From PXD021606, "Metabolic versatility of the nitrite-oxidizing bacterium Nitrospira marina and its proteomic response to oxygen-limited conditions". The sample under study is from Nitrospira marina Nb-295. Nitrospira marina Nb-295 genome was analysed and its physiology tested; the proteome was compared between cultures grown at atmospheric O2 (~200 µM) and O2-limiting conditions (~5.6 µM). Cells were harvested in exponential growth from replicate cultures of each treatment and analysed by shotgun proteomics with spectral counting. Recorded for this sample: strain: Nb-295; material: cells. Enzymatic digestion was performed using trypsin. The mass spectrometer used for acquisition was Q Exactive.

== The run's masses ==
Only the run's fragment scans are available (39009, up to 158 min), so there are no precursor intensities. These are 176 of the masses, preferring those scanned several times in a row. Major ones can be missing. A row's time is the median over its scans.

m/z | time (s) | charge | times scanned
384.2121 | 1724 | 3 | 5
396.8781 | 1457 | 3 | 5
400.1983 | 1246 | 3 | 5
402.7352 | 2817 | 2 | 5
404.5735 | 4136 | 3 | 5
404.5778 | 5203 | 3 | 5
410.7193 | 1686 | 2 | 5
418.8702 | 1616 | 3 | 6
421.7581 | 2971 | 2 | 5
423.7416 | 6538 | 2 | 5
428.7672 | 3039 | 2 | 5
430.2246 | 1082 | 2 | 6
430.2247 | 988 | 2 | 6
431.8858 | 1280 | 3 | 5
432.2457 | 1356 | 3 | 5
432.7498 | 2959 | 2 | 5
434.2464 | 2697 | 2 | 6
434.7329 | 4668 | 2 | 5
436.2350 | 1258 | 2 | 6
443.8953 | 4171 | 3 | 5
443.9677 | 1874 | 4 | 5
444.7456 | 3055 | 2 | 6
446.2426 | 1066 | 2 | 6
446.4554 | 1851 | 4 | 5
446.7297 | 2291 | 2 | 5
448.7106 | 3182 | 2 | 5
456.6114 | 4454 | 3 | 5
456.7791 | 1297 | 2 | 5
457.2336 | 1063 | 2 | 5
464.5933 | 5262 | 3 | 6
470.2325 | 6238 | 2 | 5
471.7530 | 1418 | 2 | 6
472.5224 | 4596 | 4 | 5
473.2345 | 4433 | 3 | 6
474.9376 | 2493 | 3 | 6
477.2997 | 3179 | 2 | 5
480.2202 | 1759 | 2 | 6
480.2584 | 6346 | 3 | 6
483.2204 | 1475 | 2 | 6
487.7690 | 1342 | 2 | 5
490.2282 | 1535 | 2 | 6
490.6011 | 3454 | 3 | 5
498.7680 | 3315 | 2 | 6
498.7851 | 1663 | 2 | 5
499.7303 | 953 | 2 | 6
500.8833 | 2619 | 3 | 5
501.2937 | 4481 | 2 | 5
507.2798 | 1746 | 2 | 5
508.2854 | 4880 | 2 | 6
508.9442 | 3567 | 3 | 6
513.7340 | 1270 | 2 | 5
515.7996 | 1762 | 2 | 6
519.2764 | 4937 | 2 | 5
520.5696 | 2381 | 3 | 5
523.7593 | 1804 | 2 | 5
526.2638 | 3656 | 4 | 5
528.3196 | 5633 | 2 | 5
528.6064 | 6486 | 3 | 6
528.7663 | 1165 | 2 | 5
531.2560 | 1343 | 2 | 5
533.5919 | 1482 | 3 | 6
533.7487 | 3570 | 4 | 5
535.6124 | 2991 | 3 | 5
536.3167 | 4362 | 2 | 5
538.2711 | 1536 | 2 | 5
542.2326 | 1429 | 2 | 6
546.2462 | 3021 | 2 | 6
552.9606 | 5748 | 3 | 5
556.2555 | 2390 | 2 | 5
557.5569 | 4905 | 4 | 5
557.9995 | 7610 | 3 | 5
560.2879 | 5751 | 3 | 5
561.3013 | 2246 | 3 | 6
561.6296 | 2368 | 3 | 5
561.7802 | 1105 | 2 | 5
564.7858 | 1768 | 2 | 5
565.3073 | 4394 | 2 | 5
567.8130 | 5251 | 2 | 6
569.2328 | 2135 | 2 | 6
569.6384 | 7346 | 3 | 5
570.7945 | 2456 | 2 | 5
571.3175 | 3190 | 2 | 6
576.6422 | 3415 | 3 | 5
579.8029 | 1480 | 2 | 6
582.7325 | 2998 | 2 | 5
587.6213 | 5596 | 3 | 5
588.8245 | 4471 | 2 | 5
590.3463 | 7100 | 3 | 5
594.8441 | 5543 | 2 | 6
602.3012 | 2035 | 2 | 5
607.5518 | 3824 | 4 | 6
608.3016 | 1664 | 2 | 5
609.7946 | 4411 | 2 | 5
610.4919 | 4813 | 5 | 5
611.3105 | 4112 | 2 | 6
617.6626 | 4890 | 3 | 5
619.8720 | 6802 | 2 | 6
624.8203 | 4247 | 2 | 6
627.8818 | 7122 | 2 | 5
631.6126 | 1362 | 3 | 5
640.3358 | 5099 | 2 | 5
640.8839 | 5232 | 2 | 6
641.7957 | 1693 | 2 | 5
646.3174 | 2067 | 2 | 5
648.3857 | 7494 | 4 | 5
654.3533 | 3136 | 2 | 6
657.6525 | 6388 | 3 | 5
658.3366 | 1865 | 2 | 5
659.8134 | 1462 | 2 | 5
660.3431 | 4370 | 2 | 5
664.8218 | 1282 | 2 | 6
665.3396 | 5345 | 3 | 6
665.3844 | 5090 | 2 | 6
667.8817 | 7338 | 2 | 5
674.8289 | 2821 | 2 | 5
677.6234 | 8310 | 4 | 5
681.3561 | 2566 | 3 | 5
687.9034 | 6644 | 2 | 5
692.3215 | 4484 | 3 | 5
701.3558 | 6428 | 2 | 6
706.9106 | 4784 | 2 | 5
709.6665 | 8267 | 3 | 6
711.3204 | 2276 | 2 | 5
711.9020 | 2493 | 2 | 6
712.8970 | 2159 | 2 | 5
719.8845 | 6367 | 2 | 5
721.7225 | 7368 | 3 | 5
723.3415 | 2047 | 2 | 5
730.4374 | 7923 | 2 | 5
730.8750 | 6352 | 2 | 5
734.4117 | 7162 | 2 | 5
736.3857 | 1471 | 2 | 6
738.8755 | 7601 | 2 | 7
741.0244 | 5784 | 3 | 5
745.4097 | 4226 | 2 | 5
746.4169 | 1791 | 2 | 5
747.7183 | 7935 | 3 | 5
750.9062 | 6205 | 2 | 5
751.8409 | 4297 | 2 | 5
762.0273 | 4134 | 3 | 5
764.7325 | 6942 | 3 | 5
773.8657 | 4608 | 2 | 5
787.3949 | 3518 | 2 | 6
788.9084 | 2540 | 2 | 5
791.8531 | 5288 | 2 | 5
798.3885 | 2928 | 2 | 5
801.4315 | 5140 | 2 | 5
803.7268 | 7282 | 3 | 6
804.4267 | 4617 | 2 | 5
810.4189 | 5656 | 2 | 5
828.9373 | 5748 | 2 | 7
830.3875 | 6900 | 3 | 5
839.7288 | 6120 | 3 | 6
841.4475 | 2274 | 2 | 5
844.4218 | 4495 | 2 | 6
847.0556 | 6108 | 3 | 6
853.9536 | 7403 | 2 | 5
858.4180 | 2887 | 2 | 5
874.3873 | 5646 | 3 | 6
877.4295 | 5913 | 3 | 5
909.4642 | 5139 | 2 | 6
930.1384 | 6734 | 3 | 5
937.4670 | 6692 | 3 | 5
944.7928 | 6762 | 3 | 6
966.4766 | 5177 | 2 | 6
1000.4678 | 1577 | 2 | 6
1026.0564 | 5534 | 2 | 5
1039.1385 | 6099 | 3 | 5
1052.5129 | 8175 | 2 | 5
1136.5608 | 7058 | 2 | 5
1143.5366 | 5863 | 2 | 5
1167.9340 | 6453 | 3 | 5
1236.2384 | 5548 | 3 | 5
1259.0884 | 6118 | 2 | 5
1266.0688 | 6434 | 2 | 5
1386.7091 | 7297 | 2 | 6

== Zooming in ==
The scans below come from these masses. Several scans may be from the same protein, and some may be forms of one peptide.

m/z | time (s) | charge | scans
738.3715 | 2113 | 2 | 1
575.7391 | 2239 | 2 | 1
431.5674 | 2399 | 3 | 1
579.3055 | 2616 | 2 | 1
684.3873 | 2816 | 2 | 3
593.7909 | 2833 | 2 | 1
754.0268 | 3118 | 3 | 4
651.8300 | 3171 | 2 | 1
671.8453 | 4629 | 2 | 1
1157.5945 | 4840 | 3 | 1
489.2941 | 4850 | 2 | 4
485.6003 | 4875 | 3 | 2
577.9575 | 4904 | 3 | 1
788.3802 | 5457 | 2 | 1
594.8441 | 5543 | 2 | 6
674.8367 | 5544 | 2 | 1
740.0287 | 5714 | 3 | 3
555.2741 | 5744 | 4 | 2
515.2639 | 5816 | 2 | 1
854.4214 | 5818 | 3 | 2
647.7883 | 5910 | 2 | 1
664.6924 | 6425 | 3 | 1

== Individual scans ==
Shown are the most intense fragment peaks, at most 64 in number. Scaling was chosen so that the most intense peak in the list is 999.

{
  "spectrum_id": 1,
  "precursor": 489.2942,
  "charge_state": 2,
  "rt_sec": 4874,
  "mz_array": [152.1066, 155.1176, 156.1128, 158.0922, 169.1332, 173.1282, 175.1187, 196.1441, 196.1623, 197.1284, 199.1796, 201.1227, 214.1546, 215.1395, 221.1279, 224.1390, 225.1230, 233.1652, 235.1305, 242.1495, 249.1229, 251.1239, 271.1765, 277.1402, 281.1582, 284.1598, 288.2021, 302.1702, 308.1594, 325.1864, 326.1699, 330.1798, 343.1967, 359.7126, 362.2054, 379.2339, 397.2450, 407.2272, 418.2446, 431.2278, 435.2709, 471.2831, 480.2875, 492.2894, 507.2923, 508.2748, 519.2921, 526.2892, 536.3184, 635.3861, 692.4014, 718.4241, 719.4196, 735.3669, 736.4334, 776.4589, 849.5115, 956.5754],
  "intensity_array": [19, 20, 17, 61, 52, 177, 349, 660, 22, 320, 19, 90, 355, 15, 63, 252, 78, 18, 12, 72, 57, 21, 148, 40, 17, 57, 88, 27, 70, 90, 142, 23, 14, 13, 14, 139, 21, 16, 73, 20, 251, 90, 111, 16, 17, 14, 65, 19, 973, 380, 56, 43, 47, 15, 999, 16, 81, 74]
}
Interpretation: QLTVTFLR
Assignment confidence: 99%
Source protein: Negative regulator of genetic competence ClpC/MecB (clpC, A0A0K2GD33, Nitrospira moscoviensis)
Fragment assignments:
736.4334 y(6)
536.3184 y(4)
635.3861 y(5)
214.1546 a(2)
175.1187 y(1)
197.1284 internal LT-H2O
224.1390 b(2)-H2O
435.2709 y(3)
173.1282 internal TV-CO
271.1765 y(2)-NH3
326.1699 b(3)-NH3
480.2875 precursor-H2O++
201.1227 internal TV
325.1864 b(3)-H2O
288.2021 y(2)
849.5115 y(7)
225.1230 b(2)-NH3
418.2446 y(3)-NH3
242.1495 b(2)
519.2921 y(4)-NH3
221.1279 internal TF-CO
158.0922 y(1)-NH3
284.1598 internal TVT-H2O
249.1229 internal TF
718.4241 y(6)-H2O
302.1702 internal TVT
526.2892 b(5)-NH3
215.1395 internal LT
343.1967 b(3)
362.2054 internal TFL
359.7126 y(6)-H2O++

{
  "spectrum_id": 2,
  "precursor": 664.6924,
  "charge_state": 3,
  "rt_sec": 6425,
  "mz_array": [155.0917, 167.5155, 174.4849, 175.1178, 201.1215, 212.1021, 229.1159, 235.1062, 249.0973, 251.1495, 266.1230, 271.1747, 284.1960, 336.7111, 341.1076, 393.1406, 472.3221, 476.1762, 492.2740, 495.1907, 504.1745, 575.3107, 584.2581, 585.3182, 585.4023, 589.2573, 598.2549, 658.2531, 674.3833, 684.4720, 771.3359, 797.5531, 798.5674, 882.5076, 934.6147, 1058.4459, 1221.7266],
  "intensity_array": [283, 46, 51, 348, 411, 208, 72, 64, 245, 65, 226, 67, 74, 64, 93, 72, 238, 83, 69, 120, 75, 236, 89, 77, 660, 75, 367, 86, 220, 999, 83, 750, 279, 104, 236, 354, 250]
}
Interpretation: HQNDYLGTEHLVLAILR
Assignment confidence: 99%
Source protein: Negative regulator of genetic competence ClpC/MecB (clpC, A0A0K2GD33, Nitrospira moscoviensis)
Fragment assignments:
684.4720 y(6)
797.5531 y(7)
585.4023 y(5)
598.2549 b(10)++
1058.4459 b(9)
175.1178 y(1)
1221.7266 y(11)
249.0973 b(2)-NH3
472.3221 y(4)
934.6147 y(8)
266.1230 b(2)
495.1907 b(4)
658.2531 b(5)
771.3359 b(6)
284.1960 internal VLA
393.1406 internal NDY
271.1747 y(2)-NH3
251.1495 internal HL

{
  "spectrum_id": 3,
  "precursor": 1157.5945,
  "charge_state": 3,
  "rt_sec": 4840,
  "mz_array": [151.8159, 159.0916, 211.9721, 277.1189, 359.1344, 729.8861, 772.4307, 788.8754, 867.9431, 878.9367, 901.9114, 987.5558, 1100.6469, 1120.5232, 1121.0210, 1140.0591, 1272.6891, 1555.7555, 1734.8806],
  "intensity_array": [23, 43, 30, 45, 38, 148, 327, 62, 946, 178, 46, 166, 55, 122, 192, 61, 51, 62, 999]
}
Interpretation: unknown

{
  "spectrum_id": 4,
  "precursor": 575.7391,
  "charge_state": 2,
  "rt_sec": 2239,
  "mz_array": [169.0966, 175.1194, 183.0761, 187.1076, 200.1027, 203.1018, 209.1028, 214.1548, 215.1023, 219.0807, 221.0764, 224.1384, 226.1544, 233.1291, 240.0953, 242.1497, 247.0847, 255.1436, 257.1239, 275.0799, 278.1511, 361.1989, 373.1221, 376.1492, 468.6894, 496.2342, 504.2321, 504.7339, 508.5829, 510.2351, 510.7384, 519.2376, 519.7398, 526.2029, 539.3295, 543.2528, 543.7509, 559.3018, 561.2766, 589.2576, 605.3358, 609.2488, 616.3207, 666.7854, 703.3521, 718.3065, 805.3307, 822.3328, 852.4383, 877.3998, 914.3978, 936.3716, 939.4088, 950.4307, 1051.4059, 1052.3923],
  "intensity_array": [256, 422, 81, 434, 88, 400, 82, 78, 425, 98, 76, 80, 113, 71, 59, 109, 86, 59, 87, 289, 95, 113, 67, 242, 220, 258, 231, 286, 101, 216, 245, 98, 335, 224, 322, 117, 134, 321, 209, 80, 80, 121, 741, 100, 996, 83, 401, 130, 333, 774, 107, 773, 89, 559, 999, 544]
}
Interpretation: VDMSEYQEK with a sodium ion in place of a proton (+21.982 Da) (unlocalised)
Assignment confidence: 90%
Source protein: Negative regulator of genetic competence ClpC/MecB (clpC, A0A0K2GD33, Nitrospira moscoviensis)
Fragment assignments:
1051.4059 y(8)
936.3716 y(7)
187.1076 a(2)
215.1023 b(2)
805.3307 y(6)
526.2029 y(8)++
468.6894 y(7)++
718.3065 y(5)
589.2576 y(4)

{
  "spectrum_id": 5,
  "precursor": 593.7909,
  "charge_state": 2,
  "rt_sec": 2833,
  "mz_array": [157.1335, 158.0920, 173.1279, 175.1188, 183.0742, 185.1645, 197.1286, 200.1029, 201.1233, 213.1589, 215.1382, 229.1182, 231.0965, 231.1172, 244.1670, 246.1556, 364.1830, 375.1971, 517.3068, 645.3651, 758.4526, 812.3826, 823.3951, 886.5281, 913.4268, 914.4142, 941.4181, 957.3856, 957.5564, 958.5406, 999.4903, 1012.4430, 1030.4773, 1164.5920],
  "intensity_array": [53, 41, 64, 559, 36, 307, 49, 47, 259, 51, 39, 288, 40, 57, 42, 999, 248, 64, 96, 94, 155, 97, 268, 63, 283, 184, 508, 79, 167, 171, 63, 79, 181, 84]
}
Interpretation: VIEYGVEEAR with a sodium ion in place of a proton (+21.982 Da); the site is not settled
Assignment confidence: 90%
Source protein: Negative regulator of genetic competence ClpC/MecB (clpC, A0A0K2GD33, Nitrospira moscoviensis)
Fragment assignments:
246.1556 y(2)
175.1188 y(1)
941.4181 b(8)
185.1645 a(2)
229.1182 internal VE
913.4268 a(8)
823.3951 y(7)
201.1233 internal VE-CO
364.1830 b(3)
812.3826 b(7)
957.3856 y(8)-NH3
375.1971 y(3)
213.1589 b(2)
158.0920 y(1)-NH3

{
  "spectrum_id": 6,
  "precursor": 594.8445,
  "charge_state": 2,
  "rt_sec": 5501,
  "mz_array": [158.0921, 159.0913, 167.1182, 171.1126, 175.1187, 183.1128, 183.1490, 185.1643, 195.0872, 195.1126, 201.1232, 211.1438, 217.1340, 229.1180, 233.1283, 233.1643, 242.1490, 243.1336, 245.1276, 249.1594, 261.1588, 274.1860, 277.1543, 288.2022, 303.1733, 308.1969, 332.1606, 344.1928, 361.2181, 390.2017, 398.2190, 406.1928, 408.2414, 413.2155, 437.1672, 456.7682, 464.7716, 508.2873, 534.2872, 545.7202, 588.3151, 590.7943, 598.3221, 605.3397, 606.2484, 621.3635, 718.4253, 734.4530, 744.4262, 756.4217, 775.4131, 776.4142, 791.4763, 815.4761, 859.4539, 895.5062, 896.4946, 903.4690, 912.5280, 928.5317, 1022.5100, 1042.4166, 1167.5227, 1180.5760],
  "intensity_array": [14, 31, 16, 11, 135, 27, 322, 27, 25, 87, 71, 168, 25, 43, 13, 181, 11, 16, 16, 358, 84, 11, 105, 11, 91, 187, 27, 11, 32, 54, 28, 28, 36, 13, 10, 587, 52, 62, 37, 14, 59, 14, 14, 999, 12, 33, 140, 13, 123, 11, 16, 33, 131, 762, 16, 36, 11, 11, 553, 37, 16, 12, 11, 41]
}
Interpretation: IYPPIPFSVR
Assignment confidence: 99%
Source protein: Cytochrome c domain-containing protein (NSPZN2_160047, A0ABM8RBV7, Nitrospira defluvii)
Fragment assignments:
605.3397 y(5)
815.4761 y(7)
456.7682 y(8)++
912.5280 y(8)
249.1594 a(2)
183.1490 internal PI-CO
308.1969 internal PPI
211.1438 internal PI
718.4253 y(6)
175.1187 y(1)
277.1543 b(2)
303.1733 y(5)++
195.1126 internal PP
508.2873 y(4)
588.3151 y(5)-NH3
895.5062 y(8)-NH3
408.2414 y(7)++
361.2181 y(3)
332.1606 internal PFS
217.1340 internal PF-CO
167.1182 internal PP-CO
245.1276 internal PF
158.0921 y(1)-NH3
344.1928 y(3)-NH3
274.1860 y(2)

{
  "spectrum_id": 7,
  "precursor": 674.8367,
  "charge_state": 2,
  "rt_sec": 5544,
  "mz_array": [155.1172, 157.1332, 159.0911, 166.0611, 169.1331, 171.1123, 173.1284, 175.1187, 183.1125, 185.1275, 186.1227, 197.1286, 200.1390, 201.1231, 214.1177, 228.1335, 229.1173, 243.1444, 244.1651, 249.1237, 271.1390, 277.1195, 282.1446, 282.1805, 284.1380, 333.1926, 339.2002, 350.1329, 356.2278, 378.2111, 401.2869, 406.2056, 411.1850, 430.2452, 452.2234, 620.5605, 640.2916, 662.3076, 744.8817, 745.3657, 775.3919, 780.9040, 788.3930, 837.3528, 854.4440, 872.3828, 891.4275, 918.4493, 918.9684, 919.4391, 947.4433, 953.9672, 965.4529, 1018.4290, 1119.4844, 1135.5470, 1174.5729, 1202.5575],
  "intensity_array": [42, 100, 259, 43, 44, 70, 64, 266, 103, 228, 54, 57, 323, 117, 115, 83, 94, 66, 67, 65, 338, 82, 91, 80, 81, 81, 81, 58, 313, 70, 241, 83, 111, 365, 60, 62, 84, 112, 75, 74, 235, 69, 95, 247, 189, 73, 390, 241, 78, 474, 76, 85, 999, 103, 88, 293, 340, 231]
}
Interpretation: GGVGLPVEGMPWK and a sodium ion in place of a proton (+21.982 Da), position not fixed by the fragments
Assignment confidence: 90%
Source protein: Cytochrome c domain-containing protein (NIDE0903, D8PBQ8, Nitrospira defluvii)
Fragment assignments:
965.4529 y(8)
919.4391 b(10)
430.2452 y(3)
1174.5729 a(12)
271.1390 b(4)
1135.5470 y(10)
159.0911 imm(W)
1202.5575 b(12)
214.1177 b(3)
788.3930 b(9)
333.1926 y(2)
947.4433 y(8)-H2O
243.1444 a(4)
186.1227 a(3)

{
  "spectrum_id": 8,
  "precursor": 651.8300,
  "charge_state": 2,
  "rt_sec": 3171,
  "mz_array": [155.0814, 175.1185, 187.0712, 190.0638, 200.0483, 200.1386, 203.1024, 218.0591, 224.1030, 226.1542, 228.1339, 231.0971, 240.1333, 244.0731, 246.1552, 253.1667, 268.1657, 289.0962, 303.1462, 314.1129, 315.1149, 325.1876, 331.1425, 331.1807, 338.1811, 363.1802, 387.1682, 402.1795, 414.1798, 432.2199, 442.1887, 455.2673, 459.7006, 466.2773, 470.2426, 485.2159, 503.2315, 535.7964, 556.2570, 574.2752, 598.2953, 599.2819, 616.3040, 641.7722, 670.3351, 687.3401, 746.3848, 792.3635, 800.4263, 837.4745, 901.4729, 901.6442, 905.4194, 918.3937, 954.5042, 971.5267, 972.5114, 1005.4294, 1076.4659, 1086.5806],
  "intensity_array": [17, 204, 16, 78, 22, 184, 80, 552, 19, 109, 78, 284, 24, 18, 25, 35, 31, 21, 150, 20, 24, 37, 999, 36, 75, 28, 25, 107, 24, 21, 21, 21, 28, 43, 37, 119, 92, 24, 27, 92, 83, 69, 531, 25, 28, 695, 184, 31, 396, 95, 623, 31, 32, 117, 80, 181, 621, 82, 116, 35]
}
Interpretation: GC[Carbamidomethyl]LATALPGETGR
Assignment confidence: 99%
Source protein: Putative Transcriptional regulator, LuxR family protein (NITMOv2_4123, A0A0K2GHS7, Nitrospira moscoviensis)
Fragment assignments:
331.1425 b(3)
901.4729 y(9)
972.5114 y(10)
218.0591 b(2)
616.3040 y(6)
800.4263 y(8)
231.0971 internal ET
175.1185 y(1)
303.1462 a(3)
485.2159 b(5)-H2O
402.1795 b(4)
503.2315 b(5)
598.2953 y(6)-H2O
954.5042 y(10)-H2O
203.1024 internal ET-CO
190.0638 a(2)
599.2819 y(6)-NH3
268.1657 internal LPG
556.2570 b(6)-H2O
200.0483 b(2)-H2O
155.0814 internal PG
187.0712 internal GE

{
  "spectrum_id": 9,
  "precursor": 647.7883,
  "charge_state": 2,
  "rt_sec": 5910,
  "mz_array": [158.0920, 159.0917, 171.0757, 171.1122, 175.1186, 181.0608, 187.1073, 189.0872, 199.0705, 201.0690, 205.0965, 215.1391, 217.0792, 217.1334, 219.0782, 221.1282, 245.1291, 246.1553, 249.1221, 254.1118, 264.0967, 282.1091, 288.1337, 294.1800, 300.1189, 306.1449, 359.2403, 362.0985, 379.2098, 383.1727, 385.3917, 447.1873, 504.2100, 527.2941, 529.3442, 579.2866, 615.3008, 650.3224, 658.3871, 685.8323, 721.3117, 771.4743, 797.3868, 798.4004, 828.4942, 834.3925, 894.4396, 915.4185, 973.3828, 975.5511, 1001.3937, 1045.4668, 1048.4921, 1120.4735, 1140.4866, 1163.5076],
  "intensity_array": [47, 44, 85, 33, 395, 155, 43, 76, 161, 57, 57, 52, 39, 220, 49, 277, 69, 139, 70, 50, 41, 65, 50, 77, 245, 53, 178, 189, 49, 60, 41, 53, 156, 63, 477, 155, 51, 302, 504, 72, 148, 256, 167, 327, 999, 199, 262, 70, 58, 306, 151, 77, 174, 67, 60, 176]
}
Interpretation: MDDVIFEEFK with a sodium ion in place of a proton (+21.982 Da) (unlocalised)
Assignment confidence: 40%
Source protein: Transcription termination factor Rho (rho, A0A0K2G8R5, Nitrospira moscoviensis), if the peptide is right
Fragment assignments:
834.3925 y(6)
362.0985 b(3)
1163.5076 y(9)
1048.4921 y(8)
1001.3937 b(8)
721.3117 b(6)
294.1800 y(2)
973.3828 a(8)
219.0782 a(2)

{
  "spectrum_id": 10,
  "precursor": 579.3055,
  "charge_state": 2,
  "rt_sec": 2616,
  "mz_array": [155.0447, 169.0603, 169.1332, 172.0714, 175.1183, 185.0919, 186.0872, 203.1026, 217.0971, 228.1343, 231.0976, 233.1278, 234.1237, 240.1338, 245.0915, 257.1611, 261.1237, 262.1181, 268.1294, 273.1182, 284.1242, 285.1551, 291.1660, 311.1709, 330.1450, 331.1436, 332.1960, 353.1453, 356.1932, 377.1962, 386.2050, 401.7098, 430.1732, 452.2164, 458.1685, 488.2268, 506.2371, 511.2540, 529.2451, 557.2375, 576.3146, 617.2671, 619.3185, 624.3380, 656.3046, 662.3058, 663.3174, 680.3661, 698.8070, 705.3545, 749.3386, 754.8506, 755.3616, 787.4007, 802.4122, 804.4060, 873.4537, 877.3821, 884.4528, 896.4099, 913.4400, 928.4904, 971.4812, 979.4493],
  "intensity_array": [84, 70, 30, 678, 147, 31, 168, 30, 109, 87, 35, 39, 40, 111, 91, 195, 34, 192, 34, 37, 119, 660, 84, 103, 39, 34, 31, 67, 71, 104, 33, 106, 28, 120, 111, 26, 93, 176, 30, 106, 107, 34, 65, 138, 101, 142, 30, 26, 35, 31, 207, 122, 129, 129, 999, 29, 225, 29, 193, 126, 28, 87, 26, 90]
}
Interpretation: GNLAPEGC[Propionamide]VVK
Assignment confidence: 60%
Source protein: Dihydroxy-acid dehydratase (ilvD, D8PIK5, Nitrospira defluvii), if the peptide is right
Fragment assignments:
802.4122 y(7)
172.0714 b(2)
285.1551 b(3)
873.4537 y(8)
257.1611 a(3)
284.1242 internal PEG
458.1685 internal PEGC[Propionamide]
576.3146 y(5)
401.7098 y(7)++
557.2375 internal PEGC[Propionamide]V
656.3046 internal PEGC[Propionamide]VV
228.1343 internal NL
155.0447 b(2)-NH3
356.1932 b(4)
331.1436 internal GC[Propionamide]V
268.1294 b(3)-NH3
705.3545 y(6)

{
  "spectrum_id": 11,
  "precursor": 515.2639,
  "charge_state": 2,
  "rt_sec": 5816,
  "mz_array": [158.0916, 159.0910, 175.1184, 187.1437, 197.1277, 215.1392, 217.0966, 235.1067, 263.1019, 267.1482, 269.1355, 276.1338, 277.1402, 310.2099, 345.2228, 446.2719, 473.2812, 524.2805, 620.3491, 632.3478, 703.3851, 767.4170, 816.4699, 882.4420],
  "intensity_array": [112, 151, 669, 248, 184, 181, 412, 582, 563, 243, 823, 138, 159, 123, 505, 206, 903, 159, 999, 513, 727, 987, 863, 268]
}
Interpretation: FDFFQAVR
Assignment confidence: 99%
Source protein: Type VI secretion system baseplate subunit TssG (NIDE1984, D8PEP9, Nitrospira defluvii)
Fragment assignments:
620.3491 y(5)
767.4170 y(6)
473.2812 y(4)
175.1184 y(1)
235.1067 a(2)
263.1019 b(2)
345.2228 y(3)
882.4420 y(7)
276.1338 internal FQ
158.0916 y(1)-NH3

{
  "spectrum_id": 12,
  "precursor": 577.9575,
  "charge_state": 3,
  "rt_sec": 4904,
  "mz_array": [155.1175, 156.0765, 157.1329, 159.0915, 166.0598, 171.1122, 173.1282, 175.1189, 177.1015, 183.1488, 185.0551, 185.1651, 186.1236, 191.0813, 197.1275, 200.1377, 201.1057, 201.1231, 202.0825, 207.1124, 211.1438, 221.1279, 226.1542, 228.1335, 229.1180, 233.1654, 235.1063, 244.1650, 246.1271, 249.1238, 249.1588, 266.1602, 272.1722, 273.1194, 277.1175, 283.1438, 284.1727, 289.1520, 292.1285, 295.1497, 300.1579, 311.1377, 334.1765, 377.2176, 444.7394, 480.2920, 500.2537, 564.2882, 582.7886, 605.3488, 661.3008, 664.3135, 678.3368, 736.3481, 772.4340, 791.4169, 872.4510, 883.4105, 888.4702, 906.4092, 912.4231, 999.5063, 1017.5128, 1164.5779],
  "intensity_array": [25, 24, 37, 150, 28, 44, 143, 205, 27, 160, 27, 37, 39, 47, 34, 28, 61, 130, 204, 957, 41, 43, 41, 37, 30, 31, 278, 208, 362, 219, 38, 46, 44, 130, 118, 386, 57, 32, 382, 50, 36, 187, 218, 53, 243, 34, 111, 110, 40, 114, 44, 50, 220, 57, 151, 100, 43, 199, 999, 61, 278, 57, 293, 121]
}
Interpretation: AYGLYFEPLNC[Carbamidomethyl]SK[Methyl]R
Assignment confidence: 85%
Source protein: Peroxiredoxin (bcp2, A0A0K2GIB3, Nitrospira moscoviensis)
Fragment assignments:
888.4702 y(7)
207.1124 a(2)
283.1438 internal YF-CO
292.1285 b(3)
1017.5128 y(8)
235.1063 b(2)
444.7394 y(7)++
678.3368 y(5)
249.1238 internal FE-CO
334.1765 internal YGL
175.1189 y(1)
311.1377 internal YF
183.1488 internal PL-CO
1164.5779 y(9)
277.1175 internal FE
500.2537 y(8)-H2O++
564.2882 y(4)
791.4169 y(6)
999.5063 y(8)-H2O
661.3008 y(5)-NH3
171.1122 internal GL
211.1438 internal PL
582.7886 y(9)++
228.1335 internal LN
200.1377 internal LN-CO

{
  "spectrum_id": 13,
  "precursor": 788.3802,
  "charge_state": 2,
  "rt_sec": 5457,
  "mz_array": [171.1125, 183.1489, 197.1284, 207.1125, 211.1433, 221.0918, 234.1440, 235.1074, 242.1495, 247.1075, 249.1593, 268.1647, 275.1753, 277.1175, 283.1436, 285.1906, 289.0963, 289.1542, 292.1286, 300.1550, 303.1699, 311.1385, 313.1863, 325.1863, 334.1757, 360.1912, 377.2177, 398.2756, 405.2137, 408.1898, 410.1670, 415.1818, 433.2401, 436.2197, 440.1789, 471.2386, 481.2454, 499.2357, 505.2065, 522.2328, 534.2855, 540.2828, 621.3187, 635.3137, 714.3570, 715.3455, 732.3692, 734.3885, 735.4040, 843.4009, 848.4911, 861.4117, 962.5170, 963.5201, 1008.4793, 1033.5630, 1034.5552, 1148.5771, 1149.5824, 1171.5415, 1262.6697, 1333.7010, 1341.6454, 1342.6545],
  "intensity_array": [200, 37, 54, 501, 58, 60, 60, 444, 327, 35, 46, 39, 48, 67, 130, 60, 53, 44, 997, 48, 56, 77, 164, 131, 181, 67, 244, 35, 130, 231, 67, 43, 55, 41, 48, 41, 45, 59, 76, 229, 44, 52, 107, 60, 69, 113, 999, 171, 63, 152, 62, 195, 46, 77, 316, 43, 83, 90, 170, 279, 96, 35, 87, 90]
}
Against scan 12, the neutral mass is about 156.10 Da lighter. The peaks in common include that scan's b(2) and b(3). Moved by the same mass: that scan's y(4) to 408.1898 (y(3) here), y(5) to 522.2328 (y(4) here), y(6) to 635.3137 (y(5) here), y(7) to 732.3692 (y(6) here), y(8) to 861.4117 (y(7) here).
Interpretation: AYGLYFEPLNC[Propionamide]SK
Assignment confidence: 90%
Source protein: Peroxiredoxin (bcp2, A0A0K2GIB3, Nitrospira moscoviensis)
Fragment assignments:
732.3692 y(6)
292.1286 b(3)
207.1125 a(2)
235.1074 b(2)
1008.4793 y(8)
1171.5415 y(9)
377.2177 a(4)
408.1898 y(3)
522.2328 y(4)
171.1125 internal GL
861.4117 y(7)
334.1757 internal YGL
843.4009 y(7)-H2O
325.1863 internal PLN
283.1436 internal YF-CO
405.2137 b(4)
715.3455 b(6)
1342.6545 y(11) isotope
1341.6454 y(11)
311.1385 internal YF
505.2065 y(4)-NH3
714.3570 y(6)-H2O
277.1175 internal FE
635.3137 y(5)
221.0918 internal YG
234.1440 y(2)
499.2357 internal PLNC[Propionamide]
211.1433 internal PL
289.0963 internal NC[Propionamide]
440.1789 internal YFE
481.2454 internal GLYF
183.1489 internal PL-CO

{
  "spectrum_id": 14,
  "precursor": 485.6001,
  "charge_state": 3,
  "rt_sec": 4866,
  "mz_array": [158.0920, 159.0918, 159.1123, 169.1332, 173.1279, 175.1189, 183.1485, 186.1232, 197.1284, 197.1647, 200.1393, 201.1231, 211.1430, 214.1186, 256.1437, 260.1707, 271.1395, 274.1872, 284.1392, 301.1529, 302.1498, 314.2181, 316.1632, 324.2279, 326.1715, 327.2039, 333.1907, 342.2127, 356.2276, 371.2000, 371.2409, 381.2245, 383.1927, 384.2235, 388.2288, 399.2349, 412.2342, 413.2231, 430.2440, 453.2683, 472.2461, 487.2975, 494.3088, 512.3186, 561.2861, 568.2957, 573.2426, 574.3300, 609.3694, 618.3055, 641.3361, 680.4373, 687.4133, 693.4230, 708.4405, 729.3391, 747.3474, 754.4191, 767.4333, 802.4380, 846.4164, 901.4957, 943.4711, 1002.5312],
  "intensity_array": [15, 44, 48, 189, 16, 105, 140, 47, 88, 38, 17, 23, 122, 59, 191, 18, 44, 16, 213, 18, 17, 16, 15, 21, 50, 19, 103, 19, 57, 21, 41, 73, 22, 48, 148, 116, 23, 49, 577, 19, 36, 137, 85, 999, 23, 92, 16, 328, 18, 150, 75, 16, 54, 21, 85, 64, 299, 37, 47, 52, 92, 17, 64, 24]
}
Interpretation: KGGVGLPVEGMPWK
Assignment confidence: 99%
Source protein: Cytochrome c domain-containing protein (NIDE0903, D8PBQ8, Nitrospira defluvii)
Fragment assignments:
512.3186 b(6)
430.2440 y(3)
747.3474 y(6)
284.1392 internal PW
256.1437 internal PW-CO
169.1332 internal PV-CO
618.3055 y(5)
183.1485 internal LP-CO
211.1430 internal LP
399.2349 b(5)
333.1907 y(2)
846.4164 y(7)
197.1284 internal PV
708.4405 b(8)
494.3088 b(6)-H2O
381.2245 b(5)-H2O
729.3391 y(6)-H2O
943.4711 y(8)
214.1186 internal GGV
326.1715 internal PVE
186.1232 b(2)
159.0918 imm(W)
271.1395 internal GGVG
371.2409 a(5)
561.2861 y(4)
412.2342 y(3)-H2O
383.1927 internal PVEG
342.2127 b(4)
327.2039 internal GVGL
609.3694 b(7)
314.2181 a(4)
316.1632 y(2)-NH3

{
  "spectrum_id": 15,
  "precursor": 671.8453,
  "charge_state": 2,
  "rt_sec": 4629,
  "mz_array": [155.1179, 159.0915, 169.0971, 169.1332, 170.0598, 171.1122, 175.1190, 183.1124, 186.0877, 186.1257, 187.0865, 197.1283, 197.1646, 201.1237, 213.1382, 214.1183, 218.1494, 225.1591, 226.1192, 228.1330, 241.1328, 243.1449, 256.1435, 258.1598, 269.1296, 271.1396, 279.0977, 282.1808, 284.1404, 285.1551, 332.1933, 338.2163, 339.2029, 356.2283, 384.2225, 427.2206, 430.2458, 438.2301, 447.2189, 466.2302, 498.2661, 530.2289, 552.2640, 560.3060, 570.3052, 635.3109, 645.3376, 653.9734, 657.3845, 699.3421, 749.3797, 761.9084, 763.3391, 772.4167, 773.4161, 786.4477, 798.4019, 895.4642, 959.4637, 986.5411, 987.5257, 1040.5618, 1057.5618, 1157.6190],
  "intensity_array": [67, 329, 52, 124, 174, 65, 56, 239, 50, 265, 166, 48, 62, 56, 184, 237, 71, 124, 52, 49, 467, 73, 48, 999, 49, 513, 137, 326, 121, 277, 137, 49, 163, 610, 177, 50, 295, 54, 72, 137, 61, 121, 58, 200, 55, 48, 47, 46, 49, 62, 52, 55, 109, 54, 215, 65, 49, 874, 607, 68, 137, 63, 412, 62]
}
Against scan 7, this peptide measures about 5.98 Da lighter. The peaks in common include that scan's b(3), b(4) and y(3). Moved by the same mass: that scan's y(8) to 959.4637.
Interpretation: GGVGLPVEGM[Oxidation]PWK
Assignment confidence: 90%
Source protein: Cytochrome c domain-containing protein (NIDE0903, D8PBQ8, Nitrospira defluvii)
Fragment assignments:
895.4642 y(8)-CH4SO
356.2283 a(5)
959.4637 y(8)
271.1396 b(4)
159.0915 imm(W)
430.2458 y(3)
186.1257 a(3)
214.1183 b(3)
384.2225 b(5)
530.2289 internal PVEGM[Oxidation]
763.3391 y(6)
243.1449 a(4)
699.3421 y(6)-CH4SO
570.3052 y(5)-CH4SO

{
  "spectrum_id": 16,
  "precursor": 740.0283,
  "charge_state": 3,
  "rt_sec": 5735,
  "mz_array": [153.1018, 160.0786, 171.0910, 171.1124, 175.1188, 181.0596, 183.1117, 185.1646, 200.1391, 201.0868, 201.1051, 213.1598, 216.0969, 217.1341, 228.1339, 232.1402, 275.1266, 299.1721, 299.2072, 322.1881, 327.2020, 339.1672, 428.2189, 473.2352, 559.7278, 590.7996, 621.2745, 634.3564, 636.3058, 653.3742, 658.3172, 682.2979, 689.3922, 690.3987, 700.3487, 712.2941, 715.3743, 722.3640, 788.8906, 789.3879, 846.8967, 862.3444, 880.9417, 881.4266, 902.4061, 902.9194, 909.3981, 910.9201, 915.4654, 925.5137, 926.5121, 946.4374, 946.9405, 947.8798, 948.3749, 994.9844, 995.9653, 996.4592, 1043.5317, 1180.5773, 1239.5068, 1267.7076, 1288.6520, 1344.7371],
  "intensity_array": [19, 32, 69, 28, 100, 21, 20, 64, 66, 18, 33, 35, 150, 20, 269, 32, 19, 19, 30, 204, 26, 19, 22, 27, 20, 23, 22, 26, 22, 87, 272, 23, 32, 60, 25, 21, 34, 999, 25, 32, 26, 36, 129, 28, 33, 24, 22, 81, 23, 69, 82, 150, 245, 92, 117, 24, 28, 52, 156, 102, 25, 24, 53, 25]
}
Interpretation: GGLVAEDGTTHHGAFDFAFLR
Assignment confidence: 90%
Source protein: 1-deoxy-D-xylulose-5-phosphate synthase (dxs, D8PBM6, Nitrospira defluvii)
Fragment assignments:
228.1339 b(3)
946.9405 y(17)++ isotope
1043.5317 y(9)
946.4374 y(17)++
1180.5773 y(10)
175.1188 y(1)
653.3742 y(5)
910.9201 y(16)++
200.1391 a(3)
996.4592 y(18)++ isotope
902.4061 y(16)-NH3++
789.3879 y(14)++ isotope
299.2072 a(4)
995.9653 y(18)++
327.2020 b(4)
788.8906 y(14)++
590.7996 y(10)++
915.4654 y(7)

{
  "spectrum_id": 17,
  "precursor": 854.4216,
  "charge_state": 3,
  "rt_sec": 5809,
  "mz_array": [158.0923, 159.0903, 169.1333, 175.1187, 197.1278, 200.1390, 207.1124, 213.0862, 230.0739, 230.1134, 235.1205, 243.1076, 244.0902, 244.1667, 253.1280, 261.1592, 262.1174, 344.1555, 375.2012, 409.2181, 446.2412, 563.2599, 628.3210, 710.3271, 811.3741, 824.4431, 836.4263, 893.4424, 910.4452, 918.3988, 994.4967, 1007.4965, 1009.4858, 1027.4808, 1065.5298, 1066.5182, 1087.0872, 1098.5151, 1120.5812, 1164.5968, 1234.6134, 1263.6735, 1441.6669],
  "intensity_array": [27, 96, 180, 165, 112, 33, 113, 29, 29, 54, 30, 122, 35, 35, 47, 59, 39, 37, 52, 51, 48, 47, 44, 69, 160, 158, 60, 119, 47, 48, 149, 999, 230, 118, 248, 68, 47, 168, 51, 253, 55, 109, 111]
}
Interpretation: AYDQVVHDVATQNLPVTFC[Carbamidomethyl]IDR
Assignment confidence: 90%
Source protein: 1-deoxy-D-xylulose-5-phosphate synthase (dxs, D8PBM6, Nitrospira defluvii)
Fragment assignments:
1007.4965 y(8)
169.1333 internal PV-CO
1098.5151 b(10)
175.1187 y(1)
811.3741 y(6)
243.1076 internal QN
1027.4808 b(9)
207.1124 a(2)
197.1278 internal PV
1441.6669 b(13)
710.3271 y(5)
1234.6134 y(10)
230.1134 internal TQ
1120.5812 y(9)
563.2599 y(4)
910.4452 y(7)
344.1555 internal TQN
244.0902 internal DQ
158.0923 y(1)-NH3

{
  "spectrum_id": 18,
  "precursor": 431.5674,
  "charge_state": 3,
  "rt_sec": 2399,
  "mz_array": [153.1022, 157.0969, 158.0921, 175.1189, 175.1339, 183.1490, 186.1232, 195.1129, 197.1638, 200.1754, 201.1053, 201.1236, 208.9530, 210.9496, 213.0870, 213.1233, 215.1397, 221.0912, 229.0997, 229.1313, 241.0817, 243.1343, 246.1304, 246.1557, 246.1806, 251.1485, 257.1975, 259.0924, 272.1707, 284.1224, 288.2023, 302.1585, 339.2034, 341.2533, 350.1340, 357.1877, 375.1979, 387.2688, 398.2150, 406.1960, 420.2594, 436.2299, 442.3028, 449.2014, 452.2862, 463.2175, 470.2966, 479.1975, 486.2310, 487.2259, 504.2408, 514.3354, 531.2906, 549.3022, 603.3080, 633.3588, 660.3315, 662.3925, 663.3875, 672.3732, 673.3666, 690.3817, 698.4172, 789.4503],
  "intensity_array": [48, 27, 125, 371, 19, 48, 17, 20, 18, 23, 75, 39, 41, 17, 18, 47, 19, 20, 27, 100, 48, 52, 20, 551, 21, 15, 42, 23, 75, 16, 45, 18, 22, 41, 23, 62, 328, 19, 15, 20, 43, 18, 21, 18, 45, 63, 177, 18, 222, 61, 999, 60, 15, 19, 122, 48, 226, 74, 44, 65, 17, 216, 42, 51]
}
Relative to scan 5, this peptide measures about 106.11 Da heavier. Shared peaks include that scan's y(1), y(2) and y(3). Shifted by that mass: scan 5's b(3) to 470.2966 (b(4) here).
Interpretation: KVIEYGVEEAR
Assignment confidence: 99%
Source protein: Negative regulator of genetic competence ClpC/MecB (clpC, A0A0K2GD33, Nitrospira moscoviensis)
Fragment assignments:
504.2408 y(4)
246.1557 y(2)
175.1189 y(1)
375.1979 y(3)
660.3315 y(6)
486.2310 y(4)-H2O
690.3817 b(6)
470.2966 b(4)
158.0921 y(1)-NH3
603.3080 y(5)
229.1313 y(2)-NH3
672.3732 b(6)-H2O
463.2175 internal IEYG
357.1877 y(3)-H2O
243.1343 internal IE
789.4503 b(7)
633.3588 b(5)
241.0817 internal EE-H2O
452.2862 b(4)-H2O
341.2533 b(3)
157.0969 internal GV
350.1340 internal EYG
259.0924 internal EE
200.1754 a(2)
442.3028 a(4)
221.0912 internal YG
406.1960 internal IEY
215.1397 internal IE-CO
449.2014 internal EYGV
302.1585 y(5)++

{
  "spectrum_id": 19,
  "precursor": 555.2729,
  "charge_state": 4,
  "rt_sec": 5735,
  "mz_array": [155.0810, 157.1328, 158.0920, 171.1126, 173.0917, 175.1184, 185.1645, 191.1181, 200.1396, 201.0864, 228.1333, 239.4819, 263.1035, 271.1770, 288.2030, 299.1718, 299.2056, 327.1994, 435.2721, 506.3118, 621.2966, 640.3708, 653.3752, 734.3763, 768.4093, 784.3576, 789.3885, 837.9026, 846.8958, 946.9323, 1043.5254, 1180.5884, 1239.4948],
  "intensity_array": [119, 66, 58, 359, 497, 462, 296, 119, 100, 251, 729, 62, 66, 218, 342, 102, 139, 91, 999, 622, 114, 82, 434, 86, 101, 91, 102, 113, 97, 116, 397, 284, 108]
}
Same neutral mass as scan 16, at another charge and at about the same time. The peaks in common include that scan's b(3), b(4), y(1), y(5), y(9) and y(10).
Interpretation: GGLVAEDGTTHHGAFDFAFLR
Assignment confidence: 99%
Source protein: 1-deoxy-D-xylulose-5-phosphate synthase (dxs, D8PBM6, Nitrospira defluvii)
Fragment assignments:
435.2721 y(3)
228.1333 b(3)
506.3118 y(4)
173.0917 internal AE-CO
175.1184 y(1)
653.3752 y(5)
1043.5254 y(9)
171.1126 internal GL
288.2030 y(2)
1180.5884 y(10)
201.0864 internal AE
271.1770 y(2)-NH3
299.2056 a(4)
768.4093 y(6)
200.1396 a(3)
327.1994 b(4)
263.1035 internal FD
158.0920 y(1)-NH3

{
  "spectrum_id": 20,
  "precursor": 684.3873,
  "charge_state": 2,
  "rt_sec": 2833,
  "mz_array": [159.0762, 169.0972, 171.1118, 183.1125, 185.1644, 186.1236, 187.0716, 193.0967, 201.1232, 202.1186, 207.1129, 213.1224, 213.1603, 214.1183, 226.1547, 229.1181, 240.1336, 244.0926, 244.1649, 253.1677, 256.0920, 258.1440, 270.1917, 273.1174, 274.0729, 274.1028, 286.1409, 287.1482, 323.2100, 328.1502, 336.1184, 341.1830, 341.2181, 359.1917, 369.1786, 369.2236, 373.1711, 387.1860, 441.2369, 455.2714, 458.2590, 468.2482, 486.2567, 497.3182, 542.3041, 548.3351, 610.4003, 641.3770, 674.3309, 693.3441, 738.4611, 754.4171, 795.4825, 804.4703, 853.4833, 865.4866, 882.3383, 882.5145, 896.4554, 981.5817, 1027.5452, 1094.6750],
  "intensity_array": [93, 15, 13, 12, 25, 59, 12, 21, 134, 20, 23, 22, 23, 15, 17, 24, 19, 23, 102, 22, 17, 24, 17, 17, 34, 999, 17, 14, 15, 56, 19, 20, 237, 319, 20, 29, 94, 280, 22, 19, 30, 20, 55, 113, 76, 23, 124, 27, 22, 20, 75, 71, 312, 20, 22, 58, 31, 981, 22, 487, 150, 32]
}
Interpretation: TGDIVSGQIRPPK
Assignment confidence: 99%
Source protein: Transcription termination factor Rho (rho, A0A0K2G8R5, Nitrospira moscoviensis)
Fragment assignments:
274.1028 b(3)
882.5145 y(8)
981.5817 y(9)
359.1917 a(4)
795.4825 y(7)
387.1860 b(4)
341.2181 y(3)
1027.5452 b(10)
201.1232 internal DI-CO
610.4003 y(5)
497.3182 y(4)
244.1649 y(2)
159.0762 b(2)
738.4611 y(6)
865.4866 y(8)-NH3
486.2567 b(5)
1094.6750 y(10)
458.2590 a(5)
185.1644 internal IV-CO
229.1181 internal DI
213.1603 internal IV
468.2482 b(5)-H2O
369.1786 b(4)-H2O
455.2714 internal GQIR
270.1917 internal IR
226.1547 y(2)-H2O
256.0920 b(3)-H2O
286.1409 internal GDI
273.1174 internal SGQ
323.2100 y(3)-H2O

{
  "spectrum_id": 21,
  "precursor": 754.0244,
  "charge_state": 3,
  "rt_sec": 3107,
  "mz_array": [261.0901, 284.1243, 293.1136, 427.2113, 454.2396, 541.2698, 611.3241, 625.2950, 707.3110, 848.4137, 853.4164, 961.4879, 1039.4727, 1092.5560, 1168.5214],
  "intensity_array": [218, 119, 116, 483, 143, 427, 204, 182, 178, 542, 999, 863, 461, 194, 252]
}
Interpretation: none found

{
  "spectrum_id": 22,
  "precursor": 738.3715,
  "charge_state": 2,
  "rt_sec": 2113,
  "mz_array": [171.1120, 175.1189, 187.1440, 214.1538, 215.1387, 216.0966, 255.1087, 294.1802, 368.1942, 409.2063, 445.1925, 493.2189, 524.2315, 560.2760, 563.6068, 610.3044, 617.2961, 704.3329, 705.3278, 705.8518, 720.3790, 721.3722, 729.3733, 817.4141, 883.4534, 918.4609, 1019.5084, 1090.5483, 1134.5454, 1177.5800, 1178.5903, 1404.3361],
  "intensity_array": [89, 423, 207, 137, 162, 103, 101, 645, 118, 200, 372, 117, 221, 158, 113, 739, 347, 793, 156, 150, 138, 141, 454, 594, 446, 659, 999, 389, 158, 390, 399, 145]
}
Interpretation: LGQSATTLSGGEAQR
Assignment confidence: 90%
Source protein: UvrABC system protein A (uvrA, A0ABN7KMJ2, Nitrospira defluvii)
Fragment assignments:
1019.5084 y(10)
704.3329 y(7)
918.4609 y(9)
817.4141 y(8)
729.3733 precursor-H2O++
175.1189 y(1)
1178.5903 y(12) isotope
1177.5800 y(12)
1090.5483 y(11)
617.2961 y(6)
187.1440 internal TL-CO
409.2063 y(8)++
215.1387 internal TL
560.2760 y(5)
368.1942 b(4)-H2O
216.0966 internal QS
171.1120 b(2)

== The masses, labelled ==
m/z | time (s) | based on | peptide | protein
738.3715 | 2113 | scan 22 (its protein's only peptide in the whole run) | LGQSATTLSGGEAQR | uvrA (rests on one peptide)
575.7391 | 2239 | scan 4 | VDMSEYQEK, carrying a sodium ion in place of a proton (+21.982 Da) at an undetermined site | clpC
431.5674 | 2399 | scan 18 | KVIEYGVEEAR | clpC
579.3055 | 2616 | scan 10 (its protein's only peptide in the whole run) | GNLAPEGC[Propionamide]VVK (uncertain) | ilvD, if the peptide is right (rests on one peptide)
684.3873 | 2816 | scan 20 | TGDIVSGQIRPPK | rho
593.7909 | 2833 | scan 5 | VIEYGVEEAR plus a sodium ion in place of a proton (+21.982 Da), site not determined | clpC
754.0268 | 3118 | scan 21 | unknown | -
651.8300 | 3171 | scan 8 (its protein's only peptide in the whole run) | GC[Carbamidomethyl]LATALPGETGR | Putative Transcriptional regulator, LuxR family protein (A0A0K2GHS7) (rests on one peptide)
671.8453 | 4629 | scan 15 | GGVGLPVEGM[Oxidation]PWK | Cytochrome c domain-containing protein (D8PBQ8)
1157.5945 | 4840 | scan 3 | unknown | -
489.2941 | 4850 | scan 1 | QLTVTFLR | clpC
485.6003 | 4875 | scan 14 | KGGVGLPVEGMPWK | Cytochrome c domain-containing protein (D8PBQ8)
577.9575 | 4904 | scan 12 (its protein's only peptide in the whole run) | AYGLYFEPLNC[Carbamidomethyl]SK[Methyl]R | bcp2 (rests on one peptide)
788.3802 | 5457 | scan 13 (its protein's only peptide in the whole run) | AYGLYFEPLNC[Propionamide]SK | bcp2 (rests on one peptide)
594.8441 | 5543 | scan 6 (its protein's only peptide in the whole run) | IYPPIPFSVR | Cytochrome c domain-containing protein (A0ABM8RBV7) (rests on one peptide)
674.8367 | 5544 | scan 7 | GGVGLPVEGMPWK with a sodium ion in place of a proton (+21.982 Da); the site is not settled | Cytochrome c domain-containing protein (D8PBQ8)
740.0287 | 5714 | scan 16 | GGLVAEDGTTHHGAFDFAFLR | dxs
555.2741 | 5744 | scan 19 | GGLVAEDGTTHHGAFDFAFLR | dxs
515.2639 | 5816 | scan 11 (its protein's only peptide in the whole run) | FDFFQAVR | Type VI secretion system baseplate subunit TssG (D8PEP9) (rests on one peptide)
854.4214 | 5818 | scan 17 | AYDQVVHDVATQNLPVTFC[Carbamidomethyl]IDR | dxs
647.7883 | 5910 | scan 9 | MDDVIFEEFK plus a sodium ion in place of a proton (+21.982 Da), site not determined (only a guess) | rho, if the peptide is right
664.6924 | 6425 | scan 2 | HQNDYLGTEHLVLAILR | clpC

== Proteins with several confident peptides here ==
- Scans 1, 2, 4, 5 and 18: 5 peptides of Negative regulator of genetic competence ClpC/MecB (clpC, A0A0K2GD33, Nitrospira moscoviensis). These scans cover residues 23-39, 87-97, 137-144 and 569-577 of its 808 residues.
- Scans 7, 14 and 15: 2 peptides of Cytochrome c domain-containing protein (NIDE0903, D8PBQ8, Nitrospira defluvii). These scans cover residues 191-204 of its 241 residues.
- Scans 12 and 13: 2 peptides of Peroxiredoxin (bcp2, A0A0K2GIB3, Nitrospira moscoviensis). These scans cover residues 107-120 of its 156 residues.
- Scans 16, 17 and 19: 2 peptides of 1-deoxy-D-xylulose-5-phosphate synthase (dxs, D8PBM6, Nitrospira defluvii). These scans cover residues 395-437 of its 648 residues.